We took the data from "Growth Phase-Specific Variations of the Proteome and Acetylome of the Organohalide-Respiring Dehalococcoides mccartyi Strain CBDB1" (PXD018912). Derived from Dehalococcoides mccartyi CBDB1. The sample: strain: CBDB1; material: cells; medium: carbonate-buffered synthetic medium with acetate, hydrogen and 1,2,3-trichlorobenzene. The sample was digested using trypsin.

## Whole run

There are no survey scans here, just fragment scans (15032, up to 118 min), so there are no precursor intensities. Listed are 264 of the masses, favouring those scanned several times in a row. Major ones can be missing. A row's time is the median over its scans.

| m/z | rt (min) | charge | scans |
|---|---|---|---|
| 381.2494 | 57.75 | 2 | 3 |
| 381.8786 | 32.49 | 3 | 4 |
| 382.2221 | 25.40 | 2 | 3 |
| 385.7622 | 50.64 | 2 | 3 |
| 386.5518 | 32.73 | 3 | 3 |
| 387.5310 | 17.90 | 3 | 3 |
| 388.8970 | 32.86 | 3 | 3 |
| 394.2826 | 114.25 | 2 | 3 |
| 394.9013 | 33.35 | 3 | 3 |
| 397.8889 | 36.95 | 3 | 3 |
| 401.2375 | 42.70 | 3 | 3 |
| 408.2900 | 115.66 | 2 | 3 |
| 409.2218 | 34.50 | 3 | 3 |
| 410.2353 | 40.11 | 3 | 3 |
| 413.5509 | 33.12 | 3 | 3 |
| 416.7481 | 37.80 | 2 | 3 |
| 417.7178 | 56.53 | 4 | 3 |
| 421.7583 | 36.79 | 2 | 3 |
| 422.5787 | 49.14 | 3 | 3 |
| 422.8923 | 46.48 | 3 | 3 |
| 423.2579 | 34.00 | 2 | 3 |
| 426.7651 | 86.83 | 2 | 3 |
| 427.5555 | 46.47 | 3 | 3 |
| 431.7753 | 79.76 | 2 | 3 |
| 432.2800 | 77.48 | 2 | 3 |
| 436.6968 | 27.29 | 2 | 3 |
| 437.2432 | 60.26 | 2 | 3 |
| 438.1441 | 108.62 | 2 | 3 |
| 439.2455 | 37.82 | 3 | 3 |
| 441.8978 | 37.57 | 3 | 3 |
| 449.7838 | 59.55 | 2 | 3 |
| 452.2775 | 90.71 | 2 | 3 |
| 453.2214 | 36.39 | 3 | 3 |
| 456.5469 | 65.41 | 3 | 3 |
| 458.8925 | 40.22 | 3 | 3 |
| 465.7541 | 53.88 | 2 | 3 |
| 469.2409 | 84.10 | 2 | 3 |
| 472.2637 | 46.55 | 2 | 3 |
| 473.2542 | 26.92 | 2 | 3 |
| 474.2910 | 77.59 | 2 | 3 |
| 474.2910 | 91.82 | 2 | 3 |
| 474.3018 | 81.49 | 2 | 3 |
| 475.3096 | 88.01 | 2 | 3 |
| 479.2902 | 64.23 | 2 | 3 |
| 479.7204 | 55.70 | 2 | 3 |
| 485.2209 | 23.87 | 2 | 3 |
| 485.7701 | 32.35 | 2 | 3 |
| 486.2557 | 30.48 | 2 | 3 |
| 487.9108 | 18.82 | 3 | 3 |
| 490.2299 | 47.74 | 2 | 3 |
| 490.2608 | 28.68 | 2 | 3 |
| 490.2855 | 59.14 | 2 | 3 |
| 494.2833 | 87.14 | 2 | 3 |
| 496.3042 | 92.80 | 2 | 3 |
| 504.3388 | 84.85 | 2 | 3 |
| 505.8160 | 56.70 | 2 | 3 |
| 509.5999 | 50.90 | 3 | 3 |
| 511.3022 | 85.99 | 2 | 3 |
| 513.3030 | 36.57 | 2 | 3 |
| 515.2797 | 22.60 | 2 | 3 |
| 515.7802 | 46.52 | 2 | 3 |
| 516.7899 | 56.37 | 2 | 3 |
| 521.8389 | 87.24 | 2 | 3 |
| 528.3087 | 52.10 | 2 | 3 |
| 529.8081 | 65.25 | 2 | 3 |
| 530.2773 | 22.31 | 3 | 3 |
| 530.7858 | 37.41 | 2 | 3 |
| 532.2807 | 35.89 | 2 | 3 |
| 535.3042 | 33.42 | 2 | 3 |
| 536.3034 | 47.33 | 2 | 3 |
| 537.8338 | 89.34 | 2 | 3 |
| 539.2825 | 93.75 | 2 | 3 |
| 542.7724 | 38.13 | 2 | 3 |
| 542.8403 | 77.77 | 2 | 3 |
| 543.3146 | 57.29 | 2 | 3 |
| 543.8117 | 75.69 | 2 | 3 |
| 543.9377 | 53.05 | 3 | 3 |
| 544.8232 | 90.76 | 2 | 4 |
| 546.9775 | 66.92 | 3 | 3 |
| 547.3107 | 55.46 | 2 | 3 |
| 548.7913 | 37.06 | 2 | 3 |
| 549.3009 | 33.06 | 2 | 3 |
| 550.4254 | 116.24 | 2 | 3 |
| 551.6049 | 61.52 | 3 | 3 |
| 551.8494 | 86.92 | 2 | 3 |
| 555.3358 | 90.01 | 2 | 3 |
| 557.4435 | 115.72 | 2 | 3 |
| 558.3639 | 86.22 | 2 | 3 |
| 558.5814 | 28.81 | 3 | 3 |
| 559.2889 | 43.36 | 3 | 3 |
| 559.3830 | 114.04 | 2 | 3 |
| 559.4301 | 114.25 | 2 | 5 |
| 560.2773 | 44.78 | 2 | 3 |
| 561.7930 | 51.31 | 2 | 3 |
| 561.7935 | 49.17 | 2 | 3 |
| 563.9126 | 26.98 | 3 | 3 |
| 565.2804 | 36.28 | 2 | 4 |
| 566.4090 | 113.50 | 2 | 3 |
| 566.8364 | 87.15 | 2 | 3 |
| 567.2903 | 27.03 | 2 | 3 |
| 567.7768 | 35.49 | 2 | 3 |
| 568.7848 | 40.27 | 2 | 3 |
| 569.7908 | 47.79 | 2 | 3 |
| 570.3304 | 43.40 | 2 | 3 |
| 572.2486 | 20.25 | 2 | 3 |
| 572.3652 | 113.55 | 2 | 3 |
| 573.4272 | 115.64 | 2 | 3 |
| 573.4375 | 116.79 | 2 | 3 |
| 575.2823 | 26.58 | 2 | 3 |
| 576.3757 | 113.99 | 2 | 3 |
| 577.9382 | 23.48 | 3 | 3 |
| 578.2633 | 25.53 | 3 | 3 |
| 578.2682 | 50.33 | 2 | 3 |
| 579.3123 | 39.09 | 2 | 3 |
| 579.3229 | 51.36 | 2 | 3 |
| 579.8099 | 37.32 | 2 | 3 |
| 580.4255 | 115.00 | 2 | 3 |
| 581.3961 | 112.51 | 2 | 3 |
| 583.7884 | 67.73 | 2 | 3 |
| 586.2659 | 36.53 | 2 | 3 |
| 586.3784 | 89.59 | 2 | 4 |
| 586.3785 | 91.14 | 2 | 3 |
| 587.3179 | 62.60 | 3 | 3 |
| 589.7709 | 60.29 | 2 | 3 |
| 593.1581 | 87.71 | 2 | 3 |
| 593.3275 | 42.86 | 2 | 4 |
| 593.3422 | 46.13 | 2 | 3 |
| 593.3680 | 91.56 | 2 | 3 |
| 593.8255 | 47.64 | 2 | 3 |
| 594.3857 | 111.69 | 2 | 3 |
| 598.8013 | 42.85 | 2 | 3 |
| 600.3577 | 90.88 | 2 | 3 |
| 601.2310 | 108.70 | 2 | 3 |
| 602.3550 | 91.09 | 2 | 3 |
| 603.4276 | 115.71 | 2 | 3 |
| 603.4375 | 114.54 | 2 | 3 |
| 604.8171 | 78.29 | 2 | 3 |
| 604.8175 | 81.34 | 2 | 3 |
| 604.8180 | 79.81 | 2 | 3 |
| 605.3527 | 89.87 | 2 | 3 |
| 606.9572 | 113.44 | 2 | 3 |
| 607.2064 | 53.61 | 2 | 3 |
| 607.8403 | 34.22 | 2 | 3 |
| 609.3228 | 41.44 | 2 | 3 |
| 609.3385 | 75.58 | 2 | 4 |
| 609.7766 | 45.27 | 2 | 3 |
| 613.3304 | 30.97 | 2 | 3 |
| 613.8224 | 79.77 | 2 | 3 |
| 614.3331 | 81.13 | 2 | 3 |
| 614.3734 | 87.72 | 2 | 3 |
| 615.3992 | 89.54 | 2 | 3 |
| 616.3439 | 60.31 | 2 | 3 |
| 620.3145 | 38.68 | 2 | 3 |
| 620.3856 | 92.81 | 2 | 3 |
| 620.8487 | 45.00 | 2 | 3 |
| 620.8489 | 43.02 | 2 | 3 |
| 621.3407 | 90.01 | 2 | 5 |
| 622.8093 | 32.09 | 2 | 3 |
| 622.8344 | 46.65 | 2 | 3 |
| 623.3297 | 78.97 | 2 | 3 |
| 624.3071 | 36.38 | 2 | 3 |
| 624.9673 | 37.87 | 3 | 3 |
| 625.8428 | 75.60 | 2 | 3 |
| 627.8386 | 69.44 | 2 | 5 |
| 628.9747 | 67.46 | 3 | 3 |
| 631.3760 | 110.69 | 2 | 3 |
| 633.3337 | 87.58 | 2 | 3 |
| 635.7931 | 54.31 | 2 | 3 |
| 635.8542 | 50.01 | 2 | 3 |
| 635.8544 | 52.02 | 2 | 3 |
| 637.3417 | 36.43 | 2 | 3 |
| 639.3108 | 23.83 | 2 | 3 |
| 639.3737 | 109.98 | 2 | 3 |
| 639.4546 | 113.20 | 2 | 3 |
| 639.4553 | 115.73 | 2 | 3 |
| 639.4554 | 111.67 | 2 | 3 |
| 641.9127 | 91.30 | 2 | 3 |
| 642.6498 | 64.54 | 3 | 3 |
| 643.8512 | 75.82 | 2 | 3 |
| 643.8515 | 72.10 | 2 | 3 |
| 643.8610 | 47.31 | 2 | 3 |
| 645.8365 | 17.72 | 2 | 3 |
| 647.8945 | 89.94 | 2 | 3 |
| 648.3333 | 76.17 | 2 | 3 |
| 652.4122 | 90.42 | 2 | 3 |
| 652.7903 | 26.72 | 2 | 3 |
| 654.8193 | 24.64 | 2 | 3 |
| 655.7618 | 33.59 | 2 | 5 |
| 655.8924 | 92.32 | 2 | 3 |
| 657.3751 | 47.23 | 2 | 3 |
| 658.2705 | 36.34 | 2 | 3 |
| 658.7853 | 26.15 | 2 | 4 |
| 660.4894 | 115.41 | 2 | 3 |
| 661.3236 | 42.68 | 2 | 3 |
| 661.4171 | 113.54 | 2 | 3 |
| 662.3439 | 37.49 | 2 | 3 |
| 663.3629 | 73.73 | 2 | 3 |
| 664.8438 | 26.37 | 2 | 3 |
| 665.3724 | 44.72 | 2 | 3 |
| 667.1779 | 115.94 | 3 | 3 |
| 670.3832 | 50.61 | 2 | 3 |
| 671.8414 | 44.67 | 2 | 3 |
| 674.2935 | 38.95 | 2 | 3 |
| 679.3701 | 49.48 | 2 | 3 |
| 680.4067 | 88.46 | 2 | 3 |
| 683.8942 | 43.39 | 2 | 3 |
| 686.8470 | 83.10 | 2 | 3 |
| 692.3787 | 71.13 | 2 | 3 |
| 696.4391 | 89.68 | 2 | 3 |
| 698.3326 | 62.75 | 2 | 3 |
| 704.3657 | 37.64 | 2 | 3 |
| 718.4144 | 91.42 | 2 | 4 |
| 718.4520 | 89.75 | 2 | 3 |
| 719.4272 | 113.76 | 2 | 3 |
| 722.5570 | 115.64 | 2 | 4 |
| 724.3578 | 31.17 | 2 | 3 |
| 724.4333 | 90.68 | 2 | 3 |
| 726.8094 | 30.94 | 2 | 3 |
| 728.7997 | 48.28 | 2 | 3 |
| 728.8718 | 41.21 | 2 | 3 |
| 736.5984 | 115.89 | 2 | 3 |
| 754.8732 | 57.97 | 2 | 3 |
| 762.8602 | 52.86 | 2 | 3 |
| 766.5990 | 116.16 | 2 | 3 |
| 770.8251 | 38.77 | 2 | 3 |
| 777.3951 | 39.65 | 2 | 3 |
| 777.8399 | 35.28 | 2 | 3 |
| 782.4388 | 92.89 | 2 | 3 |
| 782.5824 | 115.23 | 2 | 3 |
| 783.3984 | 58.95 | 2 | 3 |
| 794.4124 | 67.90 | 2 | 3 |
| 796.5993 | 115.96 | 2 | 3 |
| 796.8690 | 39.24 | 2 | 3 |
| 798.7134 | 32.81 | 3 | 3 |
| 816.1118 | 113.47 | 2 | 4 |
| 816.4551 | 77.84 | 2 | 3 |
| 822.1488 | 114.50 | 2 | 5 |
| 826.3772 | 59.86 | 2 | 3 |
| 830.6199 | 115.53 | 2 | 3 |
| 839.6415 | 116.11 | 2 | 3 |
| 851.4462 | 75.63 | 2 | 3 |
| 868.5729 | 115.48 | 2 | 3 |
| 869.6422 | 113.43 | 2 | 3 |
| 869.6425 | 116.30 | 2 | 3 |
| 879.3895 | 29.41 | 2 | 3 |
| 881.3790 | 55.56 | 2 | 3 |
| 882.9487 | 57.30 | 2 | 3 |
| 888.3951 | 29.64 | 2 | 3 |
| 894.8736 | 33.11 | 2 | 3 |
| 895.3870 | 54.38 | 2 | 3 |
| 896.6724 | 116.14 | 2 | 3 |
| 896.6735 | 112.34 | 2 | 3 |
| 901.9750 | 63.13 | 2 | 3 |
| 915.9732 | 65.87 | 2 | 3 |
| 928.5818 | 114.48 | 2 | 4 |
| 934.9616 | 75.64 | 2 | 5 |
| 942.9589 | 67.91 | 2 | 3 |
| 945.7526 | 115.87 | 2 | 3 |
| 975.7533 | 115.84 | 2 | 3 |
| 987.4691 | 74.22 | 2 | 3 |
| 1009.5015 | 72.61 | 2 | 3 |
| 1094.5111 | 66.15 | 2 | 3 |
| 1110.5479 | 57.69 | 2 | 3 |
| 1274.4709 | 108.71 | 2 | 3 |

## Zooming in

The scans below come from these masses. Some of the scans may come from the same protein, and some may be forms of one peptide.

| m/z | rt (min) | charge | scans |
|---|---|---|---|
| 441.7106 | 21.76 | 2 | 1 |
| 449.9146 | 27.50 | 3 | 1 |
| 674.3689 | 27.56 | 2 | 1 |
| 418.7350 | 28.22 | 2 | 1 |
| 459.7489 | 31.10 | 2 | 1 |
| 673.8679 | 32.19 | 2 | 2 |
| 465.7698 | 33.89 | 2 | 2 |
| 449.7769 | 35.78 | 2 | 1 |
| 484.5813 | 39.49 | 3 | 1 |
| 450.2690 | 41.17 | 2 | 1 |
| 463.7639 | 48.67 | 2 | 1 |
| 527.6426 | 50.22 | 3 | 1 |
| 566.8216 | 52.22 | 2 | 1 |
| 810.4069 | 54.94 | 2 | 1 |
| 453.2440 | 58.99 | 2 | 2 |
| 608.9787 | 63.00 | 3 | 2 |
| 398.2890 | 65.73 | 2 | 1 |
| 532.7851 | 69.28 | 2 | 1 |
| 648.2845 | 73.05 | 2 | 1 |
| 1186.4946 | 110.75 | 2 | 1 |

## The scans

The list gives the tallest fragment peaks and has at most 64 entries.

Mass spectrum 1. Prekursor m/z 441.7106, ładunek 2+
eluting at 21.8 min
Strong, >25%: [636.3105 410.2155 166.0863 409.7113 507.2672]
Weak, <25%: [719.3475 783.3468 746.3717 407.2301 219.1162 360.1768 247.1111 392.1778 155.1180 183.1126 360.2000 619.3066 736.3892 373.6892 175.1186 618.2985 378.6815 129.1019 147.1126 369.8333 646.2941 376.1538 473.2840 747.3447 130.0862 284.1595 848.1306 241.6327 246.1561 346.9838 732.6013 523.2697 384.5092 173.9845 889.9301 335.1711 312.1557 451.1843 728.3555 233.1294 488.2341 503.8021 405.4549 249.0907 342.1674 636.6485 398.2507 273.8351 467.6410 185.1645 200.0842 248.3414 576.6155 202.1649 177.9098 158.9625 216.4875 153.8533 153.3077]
Possible identities: {"VM[Oxidation]EFNAR": 0.99}
Identified fragments:
mz,ion
636.31,y5
409.71,parent-CH4SO++
507.27,y4
719.35,y6-CH4SO
783.35,y6
219.12,a2
360.18,y6-CH4SO++
247.11,b2
392.18,y6++
183.11,b2-CH4SO
360.20,y3
175.12,y1
618.30,y5-H2O
376.15,b3
246.16,y2
312.16,b3-CH4SO

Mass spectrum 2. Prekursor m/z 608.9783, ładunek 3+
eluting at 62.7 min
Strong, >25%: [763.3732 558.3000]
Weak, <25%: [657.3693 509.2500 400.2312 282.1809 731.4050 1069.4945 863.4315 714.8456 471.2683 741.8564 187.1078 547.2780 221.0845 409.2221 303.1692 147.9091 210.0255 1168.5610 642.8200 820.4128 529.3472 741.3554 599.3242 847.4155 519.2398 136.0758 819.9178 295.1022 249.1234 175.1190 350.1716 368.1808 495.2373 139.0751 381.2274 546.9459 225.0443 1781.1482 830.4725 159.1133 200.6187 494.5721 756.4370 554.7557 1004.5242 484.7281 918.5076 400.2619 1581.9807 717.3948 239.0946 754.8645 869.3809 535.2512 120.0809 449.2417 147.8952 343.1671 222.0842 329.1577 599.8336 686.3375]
Possible identities: none found

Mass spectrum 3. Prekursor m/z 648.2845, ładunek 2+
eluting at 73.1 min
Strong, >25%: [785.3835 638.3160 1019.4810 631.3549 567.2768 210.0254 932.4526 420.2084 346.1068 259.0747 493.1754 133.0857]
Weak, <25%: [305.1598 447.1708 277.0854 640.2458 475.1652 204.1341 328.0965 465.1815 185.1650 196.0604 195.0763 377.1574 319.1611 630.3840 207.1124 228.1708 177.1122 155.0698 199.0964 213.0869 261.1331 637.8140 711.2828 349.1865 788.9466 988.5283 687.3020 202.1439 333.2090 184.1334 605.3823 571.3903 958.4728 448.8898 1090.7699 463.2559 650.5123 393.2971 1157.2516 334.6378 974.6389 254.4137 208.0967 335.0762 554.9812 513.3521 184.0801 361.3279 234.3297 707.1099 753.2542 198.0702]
Possible identities: {"EM[Oxidation]SFFAFTDGK": 0.99}
Identified fragments:
mz,ion
785.38,y7
638.32,y6
1019.48,y9
567.28,y5
932.45,y8
420.21,y4
346.11,b3-H2O
259.07,b2-H2O
493.18,b4-H2O
277.09,b2
640.25,b5-H2O
204.13,y2
319.16,y3
213.09,b2-CH4SO
711.28,b6-H2O

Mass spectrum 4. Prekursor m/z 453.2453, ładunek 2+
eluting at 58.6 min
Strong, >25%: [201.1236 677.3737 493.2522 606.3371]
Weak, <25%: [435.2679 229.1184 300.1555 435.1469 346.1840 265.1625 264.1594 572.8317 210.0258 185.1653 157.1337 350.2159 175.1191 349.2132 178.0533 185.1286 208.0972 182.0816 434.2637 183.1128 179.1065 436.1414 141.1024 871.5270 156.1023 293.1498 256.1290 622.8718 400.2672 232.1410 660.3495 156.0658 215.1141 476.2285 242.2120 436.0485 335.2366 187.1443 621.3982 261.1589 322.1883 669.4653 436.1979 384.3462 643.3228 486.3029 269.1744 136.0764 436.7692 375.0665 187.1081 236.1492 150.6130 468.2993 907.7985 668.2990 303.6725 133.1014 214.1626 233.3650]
Possible identities: {"DIALFNGR": 0.99}
Identified fragments:
mz,ion
201.12,a2
677.37,y6
493.25,y4
606.34,y5
229.12,b2
300.16,b3
346.18,y3
157.13,int(IA-CO)
175.12,y1
185.13,int(IA)
232.14,y2
660.35,y6-NH3
215.11,y2-NH3
476.23,y4-NH3
261.16,int(LF)
303.67,y5++

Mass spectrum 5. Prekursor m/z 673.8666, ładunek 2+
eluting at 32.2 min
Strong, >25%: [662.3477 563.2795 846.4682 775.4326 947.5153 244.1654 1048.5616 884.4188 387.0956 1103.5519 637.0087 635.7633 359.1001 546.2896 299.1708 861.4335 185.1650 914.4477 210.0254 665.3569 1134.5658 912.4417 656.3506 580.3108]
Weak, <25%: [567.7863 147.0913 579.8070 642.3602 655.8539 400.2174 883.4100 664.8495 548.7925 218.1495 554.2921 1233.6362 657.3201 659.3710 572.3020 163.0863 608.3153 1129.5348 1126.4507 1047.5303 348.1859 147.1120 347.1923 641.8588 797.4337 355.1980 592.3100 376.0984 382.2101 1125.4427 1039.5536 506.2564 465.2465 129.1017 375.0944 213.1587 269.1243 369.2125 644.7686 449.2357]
Possible identities: {"LGQTTAIVGGTGSGK": 0.99}
Identified fragments:
mz,ion
662.35,y8
563.28,y7
846.47,y10
775.43,y9
947.52,y11
1048.56,y12
299.17,b3
185.17,int(IV-CO)
665.36,parent-NH3++
580.31,y13-H2O++ isotope
579.81,y13-H2O++
400.22,b4
554.29,b6-H2O
1233.64,y14
572.30,b6
608.32,y14-H2O++
348.19,y4
147.11,y1
382.21,b4-H2O
1039.55,b12-NH3
506.26,y6
129.10,y1-H2O
213.16,int(IV)
449.24,y5

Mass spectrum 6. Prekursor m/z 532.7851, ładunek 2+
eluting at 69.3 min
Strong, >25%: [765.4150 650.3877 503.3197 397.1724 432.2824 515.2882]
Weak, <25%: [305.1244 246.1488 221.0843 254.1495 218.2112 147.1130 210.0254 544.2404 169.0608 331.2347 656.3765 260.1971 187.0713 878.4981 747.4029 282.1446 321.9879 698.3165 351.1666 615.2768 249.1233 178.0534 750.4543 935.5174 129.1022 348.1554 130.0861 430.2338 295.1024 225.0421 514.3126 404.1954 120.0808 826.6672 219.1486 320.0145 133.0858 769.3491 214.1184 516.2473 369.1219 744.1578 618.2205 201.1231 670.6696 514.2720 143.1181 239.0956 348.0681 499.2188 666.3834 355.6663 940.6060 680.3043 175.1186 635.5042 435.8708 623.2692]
Possible identities: {"EGLDFATALK": 0.99}
Identified fragments:
mz,ion
765.42,y7
650.39,y6
503.32,y5
397.17,b4-H2O
432.28,y4
147.11,y1
544.24,b5-H2O
169.06,b2-H2O
331.23,y3
260.20,y2
187.07,b2
878.50,y8
747.40,y7-H2O
282.14,b3-H2O
615.28,b6-H2O
935.52,y9
129.10,y1-H2O
130.09,y1-NH3
120.08,F immonium

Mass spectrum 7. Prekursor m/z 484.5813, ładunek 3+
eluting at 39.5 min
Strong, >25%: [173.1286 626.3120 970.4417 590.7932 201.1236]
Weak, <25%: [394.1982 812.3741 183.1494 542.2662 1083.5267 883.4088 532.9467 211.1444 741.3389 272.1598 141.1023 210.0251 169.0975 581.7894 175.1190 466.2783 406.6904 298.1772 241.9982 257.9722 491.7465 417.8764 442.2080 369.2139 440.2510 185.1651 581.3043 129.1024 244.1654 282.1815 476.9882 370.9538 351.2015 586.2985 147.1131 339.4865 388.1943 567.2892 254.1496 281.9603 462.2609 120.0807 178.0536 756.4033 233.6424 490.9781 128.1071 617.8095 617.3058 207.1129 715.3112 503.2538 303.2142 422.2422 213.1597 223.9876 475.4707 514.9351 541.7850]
Possible identities: {"TVAPLSAAC[Carbamidomethyl]DYKR": 0.99}
Identified fragments:
mz,ion
173.13,a2
626.31,y11++
970.44,y8
590.79,y10++
201.12,b2
394.20,y10+++
812.37,y6
183.15,int(PL-CO)
542.27,y9++
1083.53,y9
883.41,y7
211.14,int(PL)
741.34,y5
272.16,b3
141.10,int(AP-CO)
169.10,int(AP)
581.79,y10-H2O++
175.12,y1
466.28,y3
406.69,y6++
298.18,int(PLS)
417.88,y11+++
442.21,y7++
369.21,b4
440.25,int(PLSAA)
581.30,y4
244.17,a3
282.18,int(APL)
351.20,b4-H2O
254.15,b3-H2O
233.64,y3++
617.81,y11-H2O++ isotope
617.31,y11-H2O++
303.21,y2

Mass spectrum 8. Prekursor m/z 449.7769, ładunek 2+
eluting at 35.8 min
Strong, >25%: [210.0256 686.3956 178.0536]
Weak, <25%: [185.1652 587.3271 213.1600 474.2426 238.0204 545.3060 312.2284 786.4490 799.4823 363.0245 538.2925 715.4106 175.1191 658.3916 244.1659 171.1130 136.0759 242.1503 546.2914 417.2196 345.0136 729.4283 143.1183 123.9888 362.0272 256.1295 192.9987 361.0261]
Possible identities: {"VLVIGNGAR": 0.99}
Identified fragments:
mz,ion
686.40,y7
185.17,a2
587.33,y6
213.16,b2
474.24,y5
312.23,b3
799.48,y8
175.12,y1
171.11,int(IG)
417.22,y4
143.12,int(IG-CO)

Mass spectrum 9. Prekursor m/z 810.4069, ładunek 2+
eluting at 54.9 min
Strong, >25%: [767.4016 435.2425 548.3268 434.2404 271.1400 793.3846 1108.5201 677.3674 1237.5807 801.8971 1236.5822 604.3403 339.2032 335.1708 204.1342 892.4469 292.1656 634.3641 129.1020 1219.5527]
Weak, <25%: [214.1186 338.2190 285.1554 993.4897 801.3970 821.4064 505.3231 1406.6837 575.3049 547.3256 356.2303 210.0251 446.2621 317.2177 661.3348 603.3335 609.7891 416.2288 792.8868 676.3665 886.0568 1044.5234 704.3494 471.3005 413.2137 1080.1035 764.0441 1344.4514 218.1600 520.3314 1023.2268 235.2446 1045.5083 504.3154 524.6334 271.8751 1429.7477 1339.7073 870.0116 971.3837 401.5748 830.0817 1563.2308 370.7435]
Possible identities: {"VNGLQDTAM[Oxidation]VEELGK": 0.90}
Identified fragments:
mz,ion
271.14,b3
1108.52,y10
1237.58,y11 isotope
801.90,parent-NH3++
1236.58,y11
204.13,y2
892.45,y8
129.10,y1-H2O
1219.55,y11-NH3
214.12,b2
285.16,int(NGL)
993.49,y9
801.40,parent-H2O++
821.41,y7
1406.68,y13
575.30,y5
446.26,y4
317.22,y3
609.79,y11-H2O++
1044.52,y10-CH4SO
413.21,int(NGLQ)
1045.51,b10

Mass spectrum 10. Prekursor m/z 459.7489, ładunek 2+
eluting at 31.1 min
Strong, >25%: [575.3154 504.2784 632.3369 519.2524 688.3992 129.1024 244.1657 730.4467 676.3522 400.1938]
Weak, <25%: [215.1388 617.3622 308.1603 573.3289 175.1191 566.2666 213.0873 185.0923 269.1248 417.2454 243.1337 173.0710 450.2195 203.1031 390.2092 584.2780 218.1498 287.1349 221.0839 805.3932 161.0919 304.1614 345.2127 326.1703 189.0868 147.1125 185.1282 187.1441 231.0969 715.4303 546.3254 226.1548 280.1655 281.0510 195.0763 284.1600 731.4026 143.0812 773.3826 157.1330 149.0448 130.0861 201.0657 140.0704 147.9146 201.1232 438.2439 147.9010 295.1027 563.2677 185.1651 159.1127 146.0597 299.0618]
Possible identities: {"ETIASIER": 0.99}
Identified fragments:
mz,ion
575.32,y5
504.28,y4
688.40,y6
175.12,y1
213.09,b2-H2O
417.25,y3
203.10,a2
287.13,y2-NH3
304.16,y2
326.17,b3-H2O
231.10,b2

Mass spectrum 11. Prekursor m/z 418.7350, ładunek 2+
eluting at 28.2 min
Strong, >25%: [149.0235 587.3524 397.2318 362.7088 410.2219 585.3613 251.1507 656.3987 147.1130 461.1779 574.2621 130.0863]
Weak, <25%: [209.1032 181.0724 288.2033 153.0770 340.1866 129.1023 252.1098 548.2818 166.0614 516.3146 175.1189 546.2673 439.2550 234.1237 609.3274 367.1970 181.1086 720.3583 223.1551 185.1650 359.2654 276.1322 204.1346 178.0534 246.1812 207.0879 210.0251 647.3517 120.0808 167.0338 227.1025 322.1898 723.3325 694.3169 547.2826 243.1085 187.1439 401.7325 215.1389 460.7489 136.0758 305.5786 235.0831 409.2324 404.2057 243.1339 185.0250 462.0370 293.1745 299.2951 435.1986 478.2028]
Possible identities: {"[Carbamyl]-HAPELVK": 0.85}
Identified fragments:
mz,ion
410.22,parent-NH3++
585.36,y5
656.40,y6
147.11,y1
130.09,y1-NH3
181.07,b1
153.08,a1
340.19,int(PEL)
129.10,y1-H2O
252.11,b2
439.26,int(PELV)
359.27,y3
246.18,y2
478.20,b4

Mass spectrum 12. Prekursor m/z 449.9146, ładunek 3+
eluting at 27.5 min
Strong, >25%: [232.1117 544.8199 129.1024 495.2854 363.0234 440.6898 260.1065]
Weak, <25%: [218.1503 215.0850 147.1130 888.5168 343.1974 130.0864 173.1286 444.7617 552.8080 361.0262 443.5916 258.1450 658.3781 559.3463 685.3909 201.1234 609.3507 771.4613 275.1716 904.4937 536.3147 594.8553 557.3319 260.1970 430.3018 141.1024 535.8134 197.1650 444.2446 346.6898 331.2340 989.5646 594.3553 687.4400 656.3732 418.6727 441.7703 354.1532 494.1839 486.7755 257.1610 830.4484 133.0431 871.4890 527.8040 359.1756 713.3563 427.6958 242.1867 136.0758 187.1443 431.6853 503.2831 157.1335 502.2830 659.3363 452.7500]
Possible identities: {"C[Carbamidomethyl]VVTSNKEVIAK": 0.99}
Identified fragments:
mz,ion
232.11,a2
544.82,y10++
129.10,y1-H2O
495.29,y9++
260.11,b2
218.15,y2
147.11,y1
888.52,y8
130.09,y1-NH3
444.76,y8++
258.15,int(KE)
559.35,y5
201.12,y2-NH3
536.31,y10-H2O++ isotope
594.86,y11++ isotope
430.30,y4
535.81,y10-H2O++
444.24,parent-NH3+++
331.23,y3
989.56,y9
594.36,y11++
687.44,y6
486.78,y9-NH3++
133.04,a1
871.49,y8-NH3
359.18,b3

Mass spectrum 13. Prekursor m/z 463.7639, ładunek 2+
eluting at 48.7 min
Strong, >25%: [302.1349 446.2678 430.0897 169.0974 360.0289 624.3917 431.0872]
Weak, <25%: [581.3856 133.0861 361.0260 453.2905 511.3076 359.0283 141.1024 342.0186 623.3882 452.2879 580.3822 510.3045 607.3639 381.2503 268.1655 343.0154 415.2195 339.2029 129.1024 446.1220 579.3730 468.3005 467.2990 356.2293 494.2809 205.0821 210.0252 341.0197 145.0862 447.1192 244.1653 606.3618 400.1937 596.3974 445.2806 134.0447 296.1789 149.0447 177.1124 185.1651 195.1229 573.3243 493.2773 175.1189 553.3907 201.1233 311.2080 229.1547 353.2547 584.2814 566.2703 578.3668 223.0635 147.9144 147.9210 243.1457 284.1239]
Possible identities: no reliable match

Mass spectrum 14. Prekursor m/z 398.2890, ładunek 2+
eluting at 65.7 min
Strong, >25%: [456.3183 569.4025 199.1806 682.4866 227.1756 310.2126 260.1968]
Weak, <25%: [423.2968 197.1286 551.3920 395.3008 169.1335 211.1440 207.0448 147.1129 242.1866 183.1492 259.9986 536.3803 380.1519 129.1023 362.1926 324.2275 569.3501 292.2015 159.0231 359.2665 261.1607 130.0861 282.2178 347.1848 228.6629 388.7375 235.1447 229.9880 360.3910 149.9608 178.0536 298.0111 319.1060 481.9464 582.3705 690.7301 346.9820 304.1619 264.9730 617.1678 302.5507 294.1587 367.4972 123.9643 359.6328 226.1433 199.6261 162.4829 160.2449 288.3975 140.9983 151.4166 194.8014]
Possible identities: {"ILLPVIK": 0.99}
Identified fragments:
mz,ion
456.32,y4
569.40,y5
199.18,a2
682.49,y6
227.18,b2
310.21,int(LPV)
260.20,y2
423.30,int(LLPV)
197.13,int(PV)
169.13,int(PV-CO)
211.14,int(LP)
147.11,y1
242.19,y2-H2O
183.15,int(LP-CO)
536.38,b5
129.10,y1-H2O
324.23,int(LLP)
359.27,y3
130.09,y1-NH3
228.66,y4++

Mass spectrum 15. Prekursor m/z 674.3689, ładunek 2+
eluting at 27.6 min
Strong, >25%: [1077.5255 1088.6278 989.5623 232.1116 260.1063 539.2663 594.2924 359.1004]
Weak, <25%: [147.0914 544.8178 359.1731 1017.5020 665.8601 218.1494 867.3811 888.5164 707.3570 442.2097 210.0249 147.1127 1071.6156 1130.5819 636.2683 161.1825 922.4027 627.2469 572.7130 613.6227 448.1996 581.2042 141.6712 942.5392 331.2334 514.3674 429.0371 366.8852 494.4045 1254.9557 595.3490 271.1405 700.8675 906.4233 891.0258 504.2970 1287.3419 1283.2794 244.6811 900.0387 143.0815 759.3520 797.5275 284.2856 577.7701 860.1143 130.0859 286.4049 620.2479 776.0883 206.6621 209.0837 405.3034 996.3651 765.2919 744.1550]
The same neutral mass as scan 12, at another charge and at about the same time. The peaks in common include that scan's b2, b3, y1, y2, y3, y8, y9 and y10++.
Possible identities: {"C[Carbamidomethyl]VVTSNKEVIAK": 0.99}
Identified fragments:
mz,ion
1088.63,y10
989.56,y9
232.11,a2
260.11,b2
544.82,y10++
359.17,b3
1017.50,b9
665.86,parent-NH3++
218.15,y2
888.52,y8
442.21,b4-H2O
147.11,y1
1130.58,b10
331.23,y3
130.09,y1-NH3
Looks chimeric with: AAQPLC[Carbamidomethyl]TSESGVK [z=2] - b2 143.08, b3 271.14, y7 707.36, y8 867.38, y10 1077.53

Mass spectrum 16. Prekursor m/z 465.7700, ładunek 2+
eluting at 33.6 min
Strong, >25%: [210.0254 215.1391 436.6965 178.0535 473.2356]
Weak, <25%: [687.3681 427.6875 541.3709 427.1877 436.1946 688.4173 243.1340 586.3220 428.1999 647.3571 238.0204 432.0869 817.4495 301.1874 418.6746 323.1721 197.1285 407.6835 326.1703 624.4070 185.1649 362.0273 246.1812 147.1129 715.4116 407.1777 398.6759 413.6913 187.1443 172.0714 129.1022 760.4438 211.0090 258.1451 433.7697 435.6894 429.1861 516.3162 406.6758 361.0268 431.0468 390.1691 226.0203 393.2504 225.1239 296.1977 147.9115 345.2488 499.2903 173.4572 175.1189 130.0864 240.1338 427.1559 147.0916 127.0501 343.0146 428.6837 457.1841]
Possible identities: {"LEM[Oxidation]PVVVK": 0.99}
Identified fragments:
mz,ion
215.14,a2
541.37,y5
243.13,b2
817.45,y7
326.17,b3-CH4SO
624.41,y6-CH4SO
246.18,y2
147.11,y1
129.10,y1-H2O
433.77,parent-CH4SO++
390.17,b3
225.12,b2-H2O
345.25,y3
130.09,y1-NH3
Looks chimeric with: EITLGDGPK [z=2] - y3 301.19, y5 473.24, y6 586.32, y7 687.37

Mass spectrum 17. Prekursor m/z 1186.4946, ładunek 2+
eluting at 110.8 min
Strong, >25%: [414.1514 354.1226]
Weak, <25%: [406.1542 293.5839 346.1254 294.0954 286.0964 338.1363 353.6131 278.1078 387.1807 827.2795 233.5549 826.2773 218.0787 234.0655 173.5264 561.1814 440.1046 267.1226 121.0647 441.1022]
Possible identities: unassigned

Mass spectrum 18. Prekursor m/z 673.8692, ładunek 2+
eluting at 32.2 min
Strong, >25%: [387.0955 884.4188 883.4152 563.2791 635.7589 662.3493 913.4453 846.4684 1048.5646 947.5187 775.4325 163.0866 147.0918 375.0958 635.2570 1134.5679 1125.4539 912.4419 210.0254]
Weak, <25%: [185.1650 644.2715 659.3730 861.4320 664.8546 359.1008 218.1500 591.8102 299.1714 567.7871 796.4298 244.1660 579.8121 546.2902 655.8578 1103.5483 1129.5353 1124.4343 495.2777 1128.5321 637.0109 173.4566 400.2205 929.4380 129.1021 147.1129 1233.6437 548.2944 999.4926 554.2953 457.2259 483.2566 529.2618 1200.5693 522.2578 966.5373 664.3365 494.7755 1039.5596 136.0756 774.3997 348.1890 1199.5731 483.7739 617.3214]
The same precursor as scan 5 and at about the same time. The peaks in common include scan 5's y4, y7, y8, y9, y10, y11, y12 and y14.
Possible identities: {"LGQTTAIVGGTGSGK": 0.99}
Identified fragments:
mz,ion
563.28,y7
662.35,y8
846.47,y10
1048.56,y12
947.52,y11
775.43,y9
299.17,b3
579.81,y13-H2O++
400.22,b4
129.10,y1-H2O
147.11,y1
1233.64,y14
554.30,b6-H2O
483.26,b5-H2O
348.19,y4
617.32,y14++
Looks chimeric with: YSEGLHQAIEAK [z=2] - y2 218.15, y6 659.37, y7 796.43, y9 966.54, b9 999.49, b10 1128.53, b11 1199.57

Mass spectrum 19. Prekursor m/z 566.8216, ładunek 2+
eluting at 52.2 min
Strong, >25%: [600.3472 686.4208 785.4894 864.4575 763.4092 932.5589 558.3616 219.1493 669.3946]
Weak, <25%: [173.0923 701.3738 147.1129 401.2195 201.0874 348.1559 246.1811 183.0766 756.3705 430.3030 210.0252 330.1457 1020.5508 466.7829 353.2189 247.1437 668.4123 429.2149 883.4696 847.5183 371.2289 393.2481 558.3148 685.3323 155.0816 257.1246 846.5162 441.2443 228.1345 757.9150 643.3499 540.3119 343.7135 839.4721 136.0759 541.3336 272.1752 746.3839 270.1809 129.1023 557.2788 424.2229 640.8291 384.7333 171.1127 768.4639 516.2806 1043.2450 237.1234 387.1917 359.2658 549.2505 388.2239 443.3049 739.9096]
Possible identities: {"EAFVQQALVK": 0.99}
Identified fragments:
mz,ion
686.42,y6
785.49,y7
932.56,y8
558.36,y5
219.15,int(FV-CO)
669.39,y6-NH3
173.09,a2
147.11,y1
201.09,b2
348.16,b3
246.18,y2
183.08,b2-H2O
756.37,b7-H2O
430.30,y4
330.15,b3-H2O
466.78,y8++
247.14,int(FV)
429.21,b4-H2O
393.25,y7++
558.31,parent-NH3++
685.33,b6-H2O
257.12,int(QQ)
441.24,int(QQAL)
228.13,int(VQ)
343.71,y6++
541.33,y5-NH3
129.10,y1-H2O
384.73,y7-NH3++
768.46,y7-NH3
359.27,y3
Looks chimeric with: LGVTYPTINR [z=2] - b2 171.11, b3 270.18, b4 371.23, y5 600.35, y6 763.41, y7 864.46, y9 1020.55

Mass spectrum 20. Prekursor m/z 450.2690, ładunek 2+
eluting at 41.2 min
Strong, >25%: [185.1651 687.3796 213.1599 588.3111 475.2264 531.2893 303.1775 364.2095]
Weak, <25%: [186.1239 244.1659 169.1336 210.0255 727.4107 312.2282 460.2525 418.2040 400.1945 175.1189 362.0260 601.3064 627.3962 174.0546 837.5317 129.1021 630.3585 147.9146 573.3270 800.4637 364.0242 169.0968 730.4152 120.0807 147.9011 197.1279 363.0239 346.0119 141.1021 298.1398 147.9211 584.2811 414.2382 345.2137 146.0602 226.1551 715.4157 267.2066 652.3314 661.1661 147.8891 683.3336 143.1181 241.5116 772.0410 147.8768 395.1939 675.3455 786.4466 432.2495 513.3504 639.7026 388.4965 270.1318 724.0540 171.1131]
Compared with scan 8, this peptide measures about 0.98 Da heavier. The peaks in common include scan 8's b2, b3 and y1. Shifted by that mass: scan 8's y4 to 418.20, y5 to 475.23, y6 to 588.31, y7 to 687.38, y8 to 800.46.
Possible identities: {"VLVIGN[Deamidated]GAR": 0.99}
Identified fragments:
mz,ion
185.17,a2
687.38,y7
213.16,b2
588.31,y6
475.23,y5
303.18,y3
312.23,b3
418.20,y4
400.19,y4-H2O
175.12,y1
800.46,y8
143.12,int(IG-CO)
171.11,int(IG)

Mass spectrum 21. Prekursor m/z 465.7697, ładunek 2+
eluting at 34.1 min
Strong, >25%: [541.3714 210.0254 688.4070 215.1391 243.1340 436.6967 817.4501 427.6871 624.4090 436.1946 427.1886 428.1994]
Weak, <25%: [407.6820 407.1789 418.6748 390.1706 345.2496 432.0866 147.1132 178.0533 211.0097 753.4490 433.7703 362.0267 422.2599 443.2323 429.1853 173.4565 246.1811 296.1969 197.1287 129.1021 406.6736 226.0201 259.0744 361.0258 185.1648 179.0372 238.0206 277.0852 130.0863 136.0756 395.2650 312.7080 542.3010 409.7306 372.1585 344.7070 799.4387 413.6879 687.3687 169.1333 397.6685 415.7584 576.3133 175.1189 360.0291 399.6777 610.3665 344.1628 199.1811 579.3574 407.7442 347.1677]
The same precursor as scan 16. Recurring here: that scan's b2, b3, y1, y2, y3, y5 and y7.
Possible identities: {"LEM[Oxidation]PVVVK": 0.99}
Identified fragments:
mz,ion
541.37,y5
688.41,y6
215.14,a2
243.13,b2
817.45,y7
624.41,y6-CH4SO
390.17,b3
345.25,y3
147.11,y1
753.45,y7-CH4SO
433.77,parent-CH4SO++
443.23,int(M[Oxidation]PVV)
246.18,y2
296.20,int(PVV)
129.10,y1-H2O
130.09,y1-NH3
395.27,int(PVVV)
312.71,y6-CH4SO++
372.16,b3-H2O
344.71,y6++
799.44,y7-H2O
344.16,int(M[Oxidation]PV)

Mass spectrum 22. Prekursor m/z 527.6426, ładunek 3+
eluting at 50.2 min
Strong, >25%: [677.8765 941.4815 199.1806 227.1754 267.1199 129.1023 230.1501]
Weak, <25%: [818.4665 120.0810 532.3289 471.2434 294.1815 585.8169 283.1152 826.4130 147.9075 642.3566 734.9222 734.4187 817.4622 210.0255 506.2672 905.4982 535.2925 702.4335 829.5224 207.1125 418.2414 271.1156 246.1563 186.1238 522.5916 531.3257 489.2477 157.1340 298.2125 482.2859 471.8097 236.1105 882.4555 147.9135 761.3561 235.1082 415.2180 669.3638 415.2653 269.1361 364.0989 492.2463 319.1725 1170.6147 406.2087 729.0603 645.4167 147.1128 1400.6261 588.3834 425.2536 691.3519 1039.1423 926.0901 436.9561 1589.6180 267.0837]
Possible identities: {"LLAITKPGNGQIEAR": 0.98}
Identified fragments:
mz,ion
677.88,y13++
941.48,y9
199.18,a2
227.18,b2
230.15,int(TK)
471.24,y9++
585.82,y11++
826.41,y8-H2O
642.36,y12++
734.92,y14++ isotope
734.42,y14++
535.29,y10++
246.16,y2
298.21,b3
669.36,y13-NH3++
1170.61,y11

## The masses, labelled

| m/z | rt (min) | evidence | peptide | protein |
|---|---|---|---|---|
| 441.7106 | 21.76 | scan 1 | VM[Oxidation]EFNAR | purD |
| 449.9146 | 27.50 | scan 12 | C[Carbamidomethyl]VVTSNKEVIAK | metM |
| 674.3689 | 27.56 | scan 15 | C[Carbamidomethyl]VVTSNKEVIAK | metM |
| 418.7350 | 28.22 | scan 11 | [Carbamyl]-HAPELVK | metM |
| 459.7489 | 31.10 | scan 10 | ETIASIER | corA |
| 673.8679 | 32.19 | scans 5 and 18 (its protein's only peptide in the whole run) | LGQTTAIVGGTGSGK | ABC transporter, ATP-binding/permease protein (A0A916KMV1) (rests on one peptide) |
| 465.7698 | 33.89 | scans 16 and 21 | LEM[Oxidation]PVVVK | purD |
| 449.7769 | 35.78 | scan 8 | VLVIGNGAR | purD |
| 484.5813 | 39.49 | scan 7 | TVAPLSAAC[Carbamidomethyl]DYKR | purD |
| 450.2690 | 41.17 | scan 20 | VLVIGN[Deamidated]GAR | purD |
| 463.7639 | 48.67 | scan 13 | unknown | - |
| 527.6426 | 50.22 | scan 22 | LLAITKPGNGQIEAR | metM |
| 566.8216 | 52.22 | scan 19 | EAFVQQALVK | metM |
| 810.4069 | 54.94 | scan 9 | VNGLQDTAM[Oxidation]VEELGK | corA |
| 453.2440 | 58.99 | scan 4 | DIALFNGR | purD |
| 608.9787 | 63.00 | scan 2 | unknown | - |
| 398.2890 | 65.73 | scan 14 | ILLPVIK | purD |
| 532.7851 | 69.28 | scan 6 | EGLDFATALK | metM |
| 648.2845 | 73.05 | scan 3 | EM[Oxidation]SFFAFTDGK | purD |
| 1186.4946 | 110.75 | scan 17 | unknown | - |

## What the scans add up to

- Scans 1, 3, 4, 7, 8, 14, 16, 20 and 21: 7 peptides of Phosphoribosylamine--glycine ligase (purD, A0A916P4V0). These scans cover residues 3-11, 136-143, 192-215, 249-255, 281-287 and 414-421 of its 425 residues.
- Scans 6, 11, 12, 15, 19 and 22: 5 peptides of Homoserine dehydrogenase (metM, A0A916NVK2). These scans cover residues 103-121, 176-185, 252-266 and 406-415 of its 433 residues.
- Scans 9 and 10: 2 peptides of Magnesium transport protein CorA (corA, A0A916KM07). These scans cover residues 68-82 and 234-241 of its 354 residues.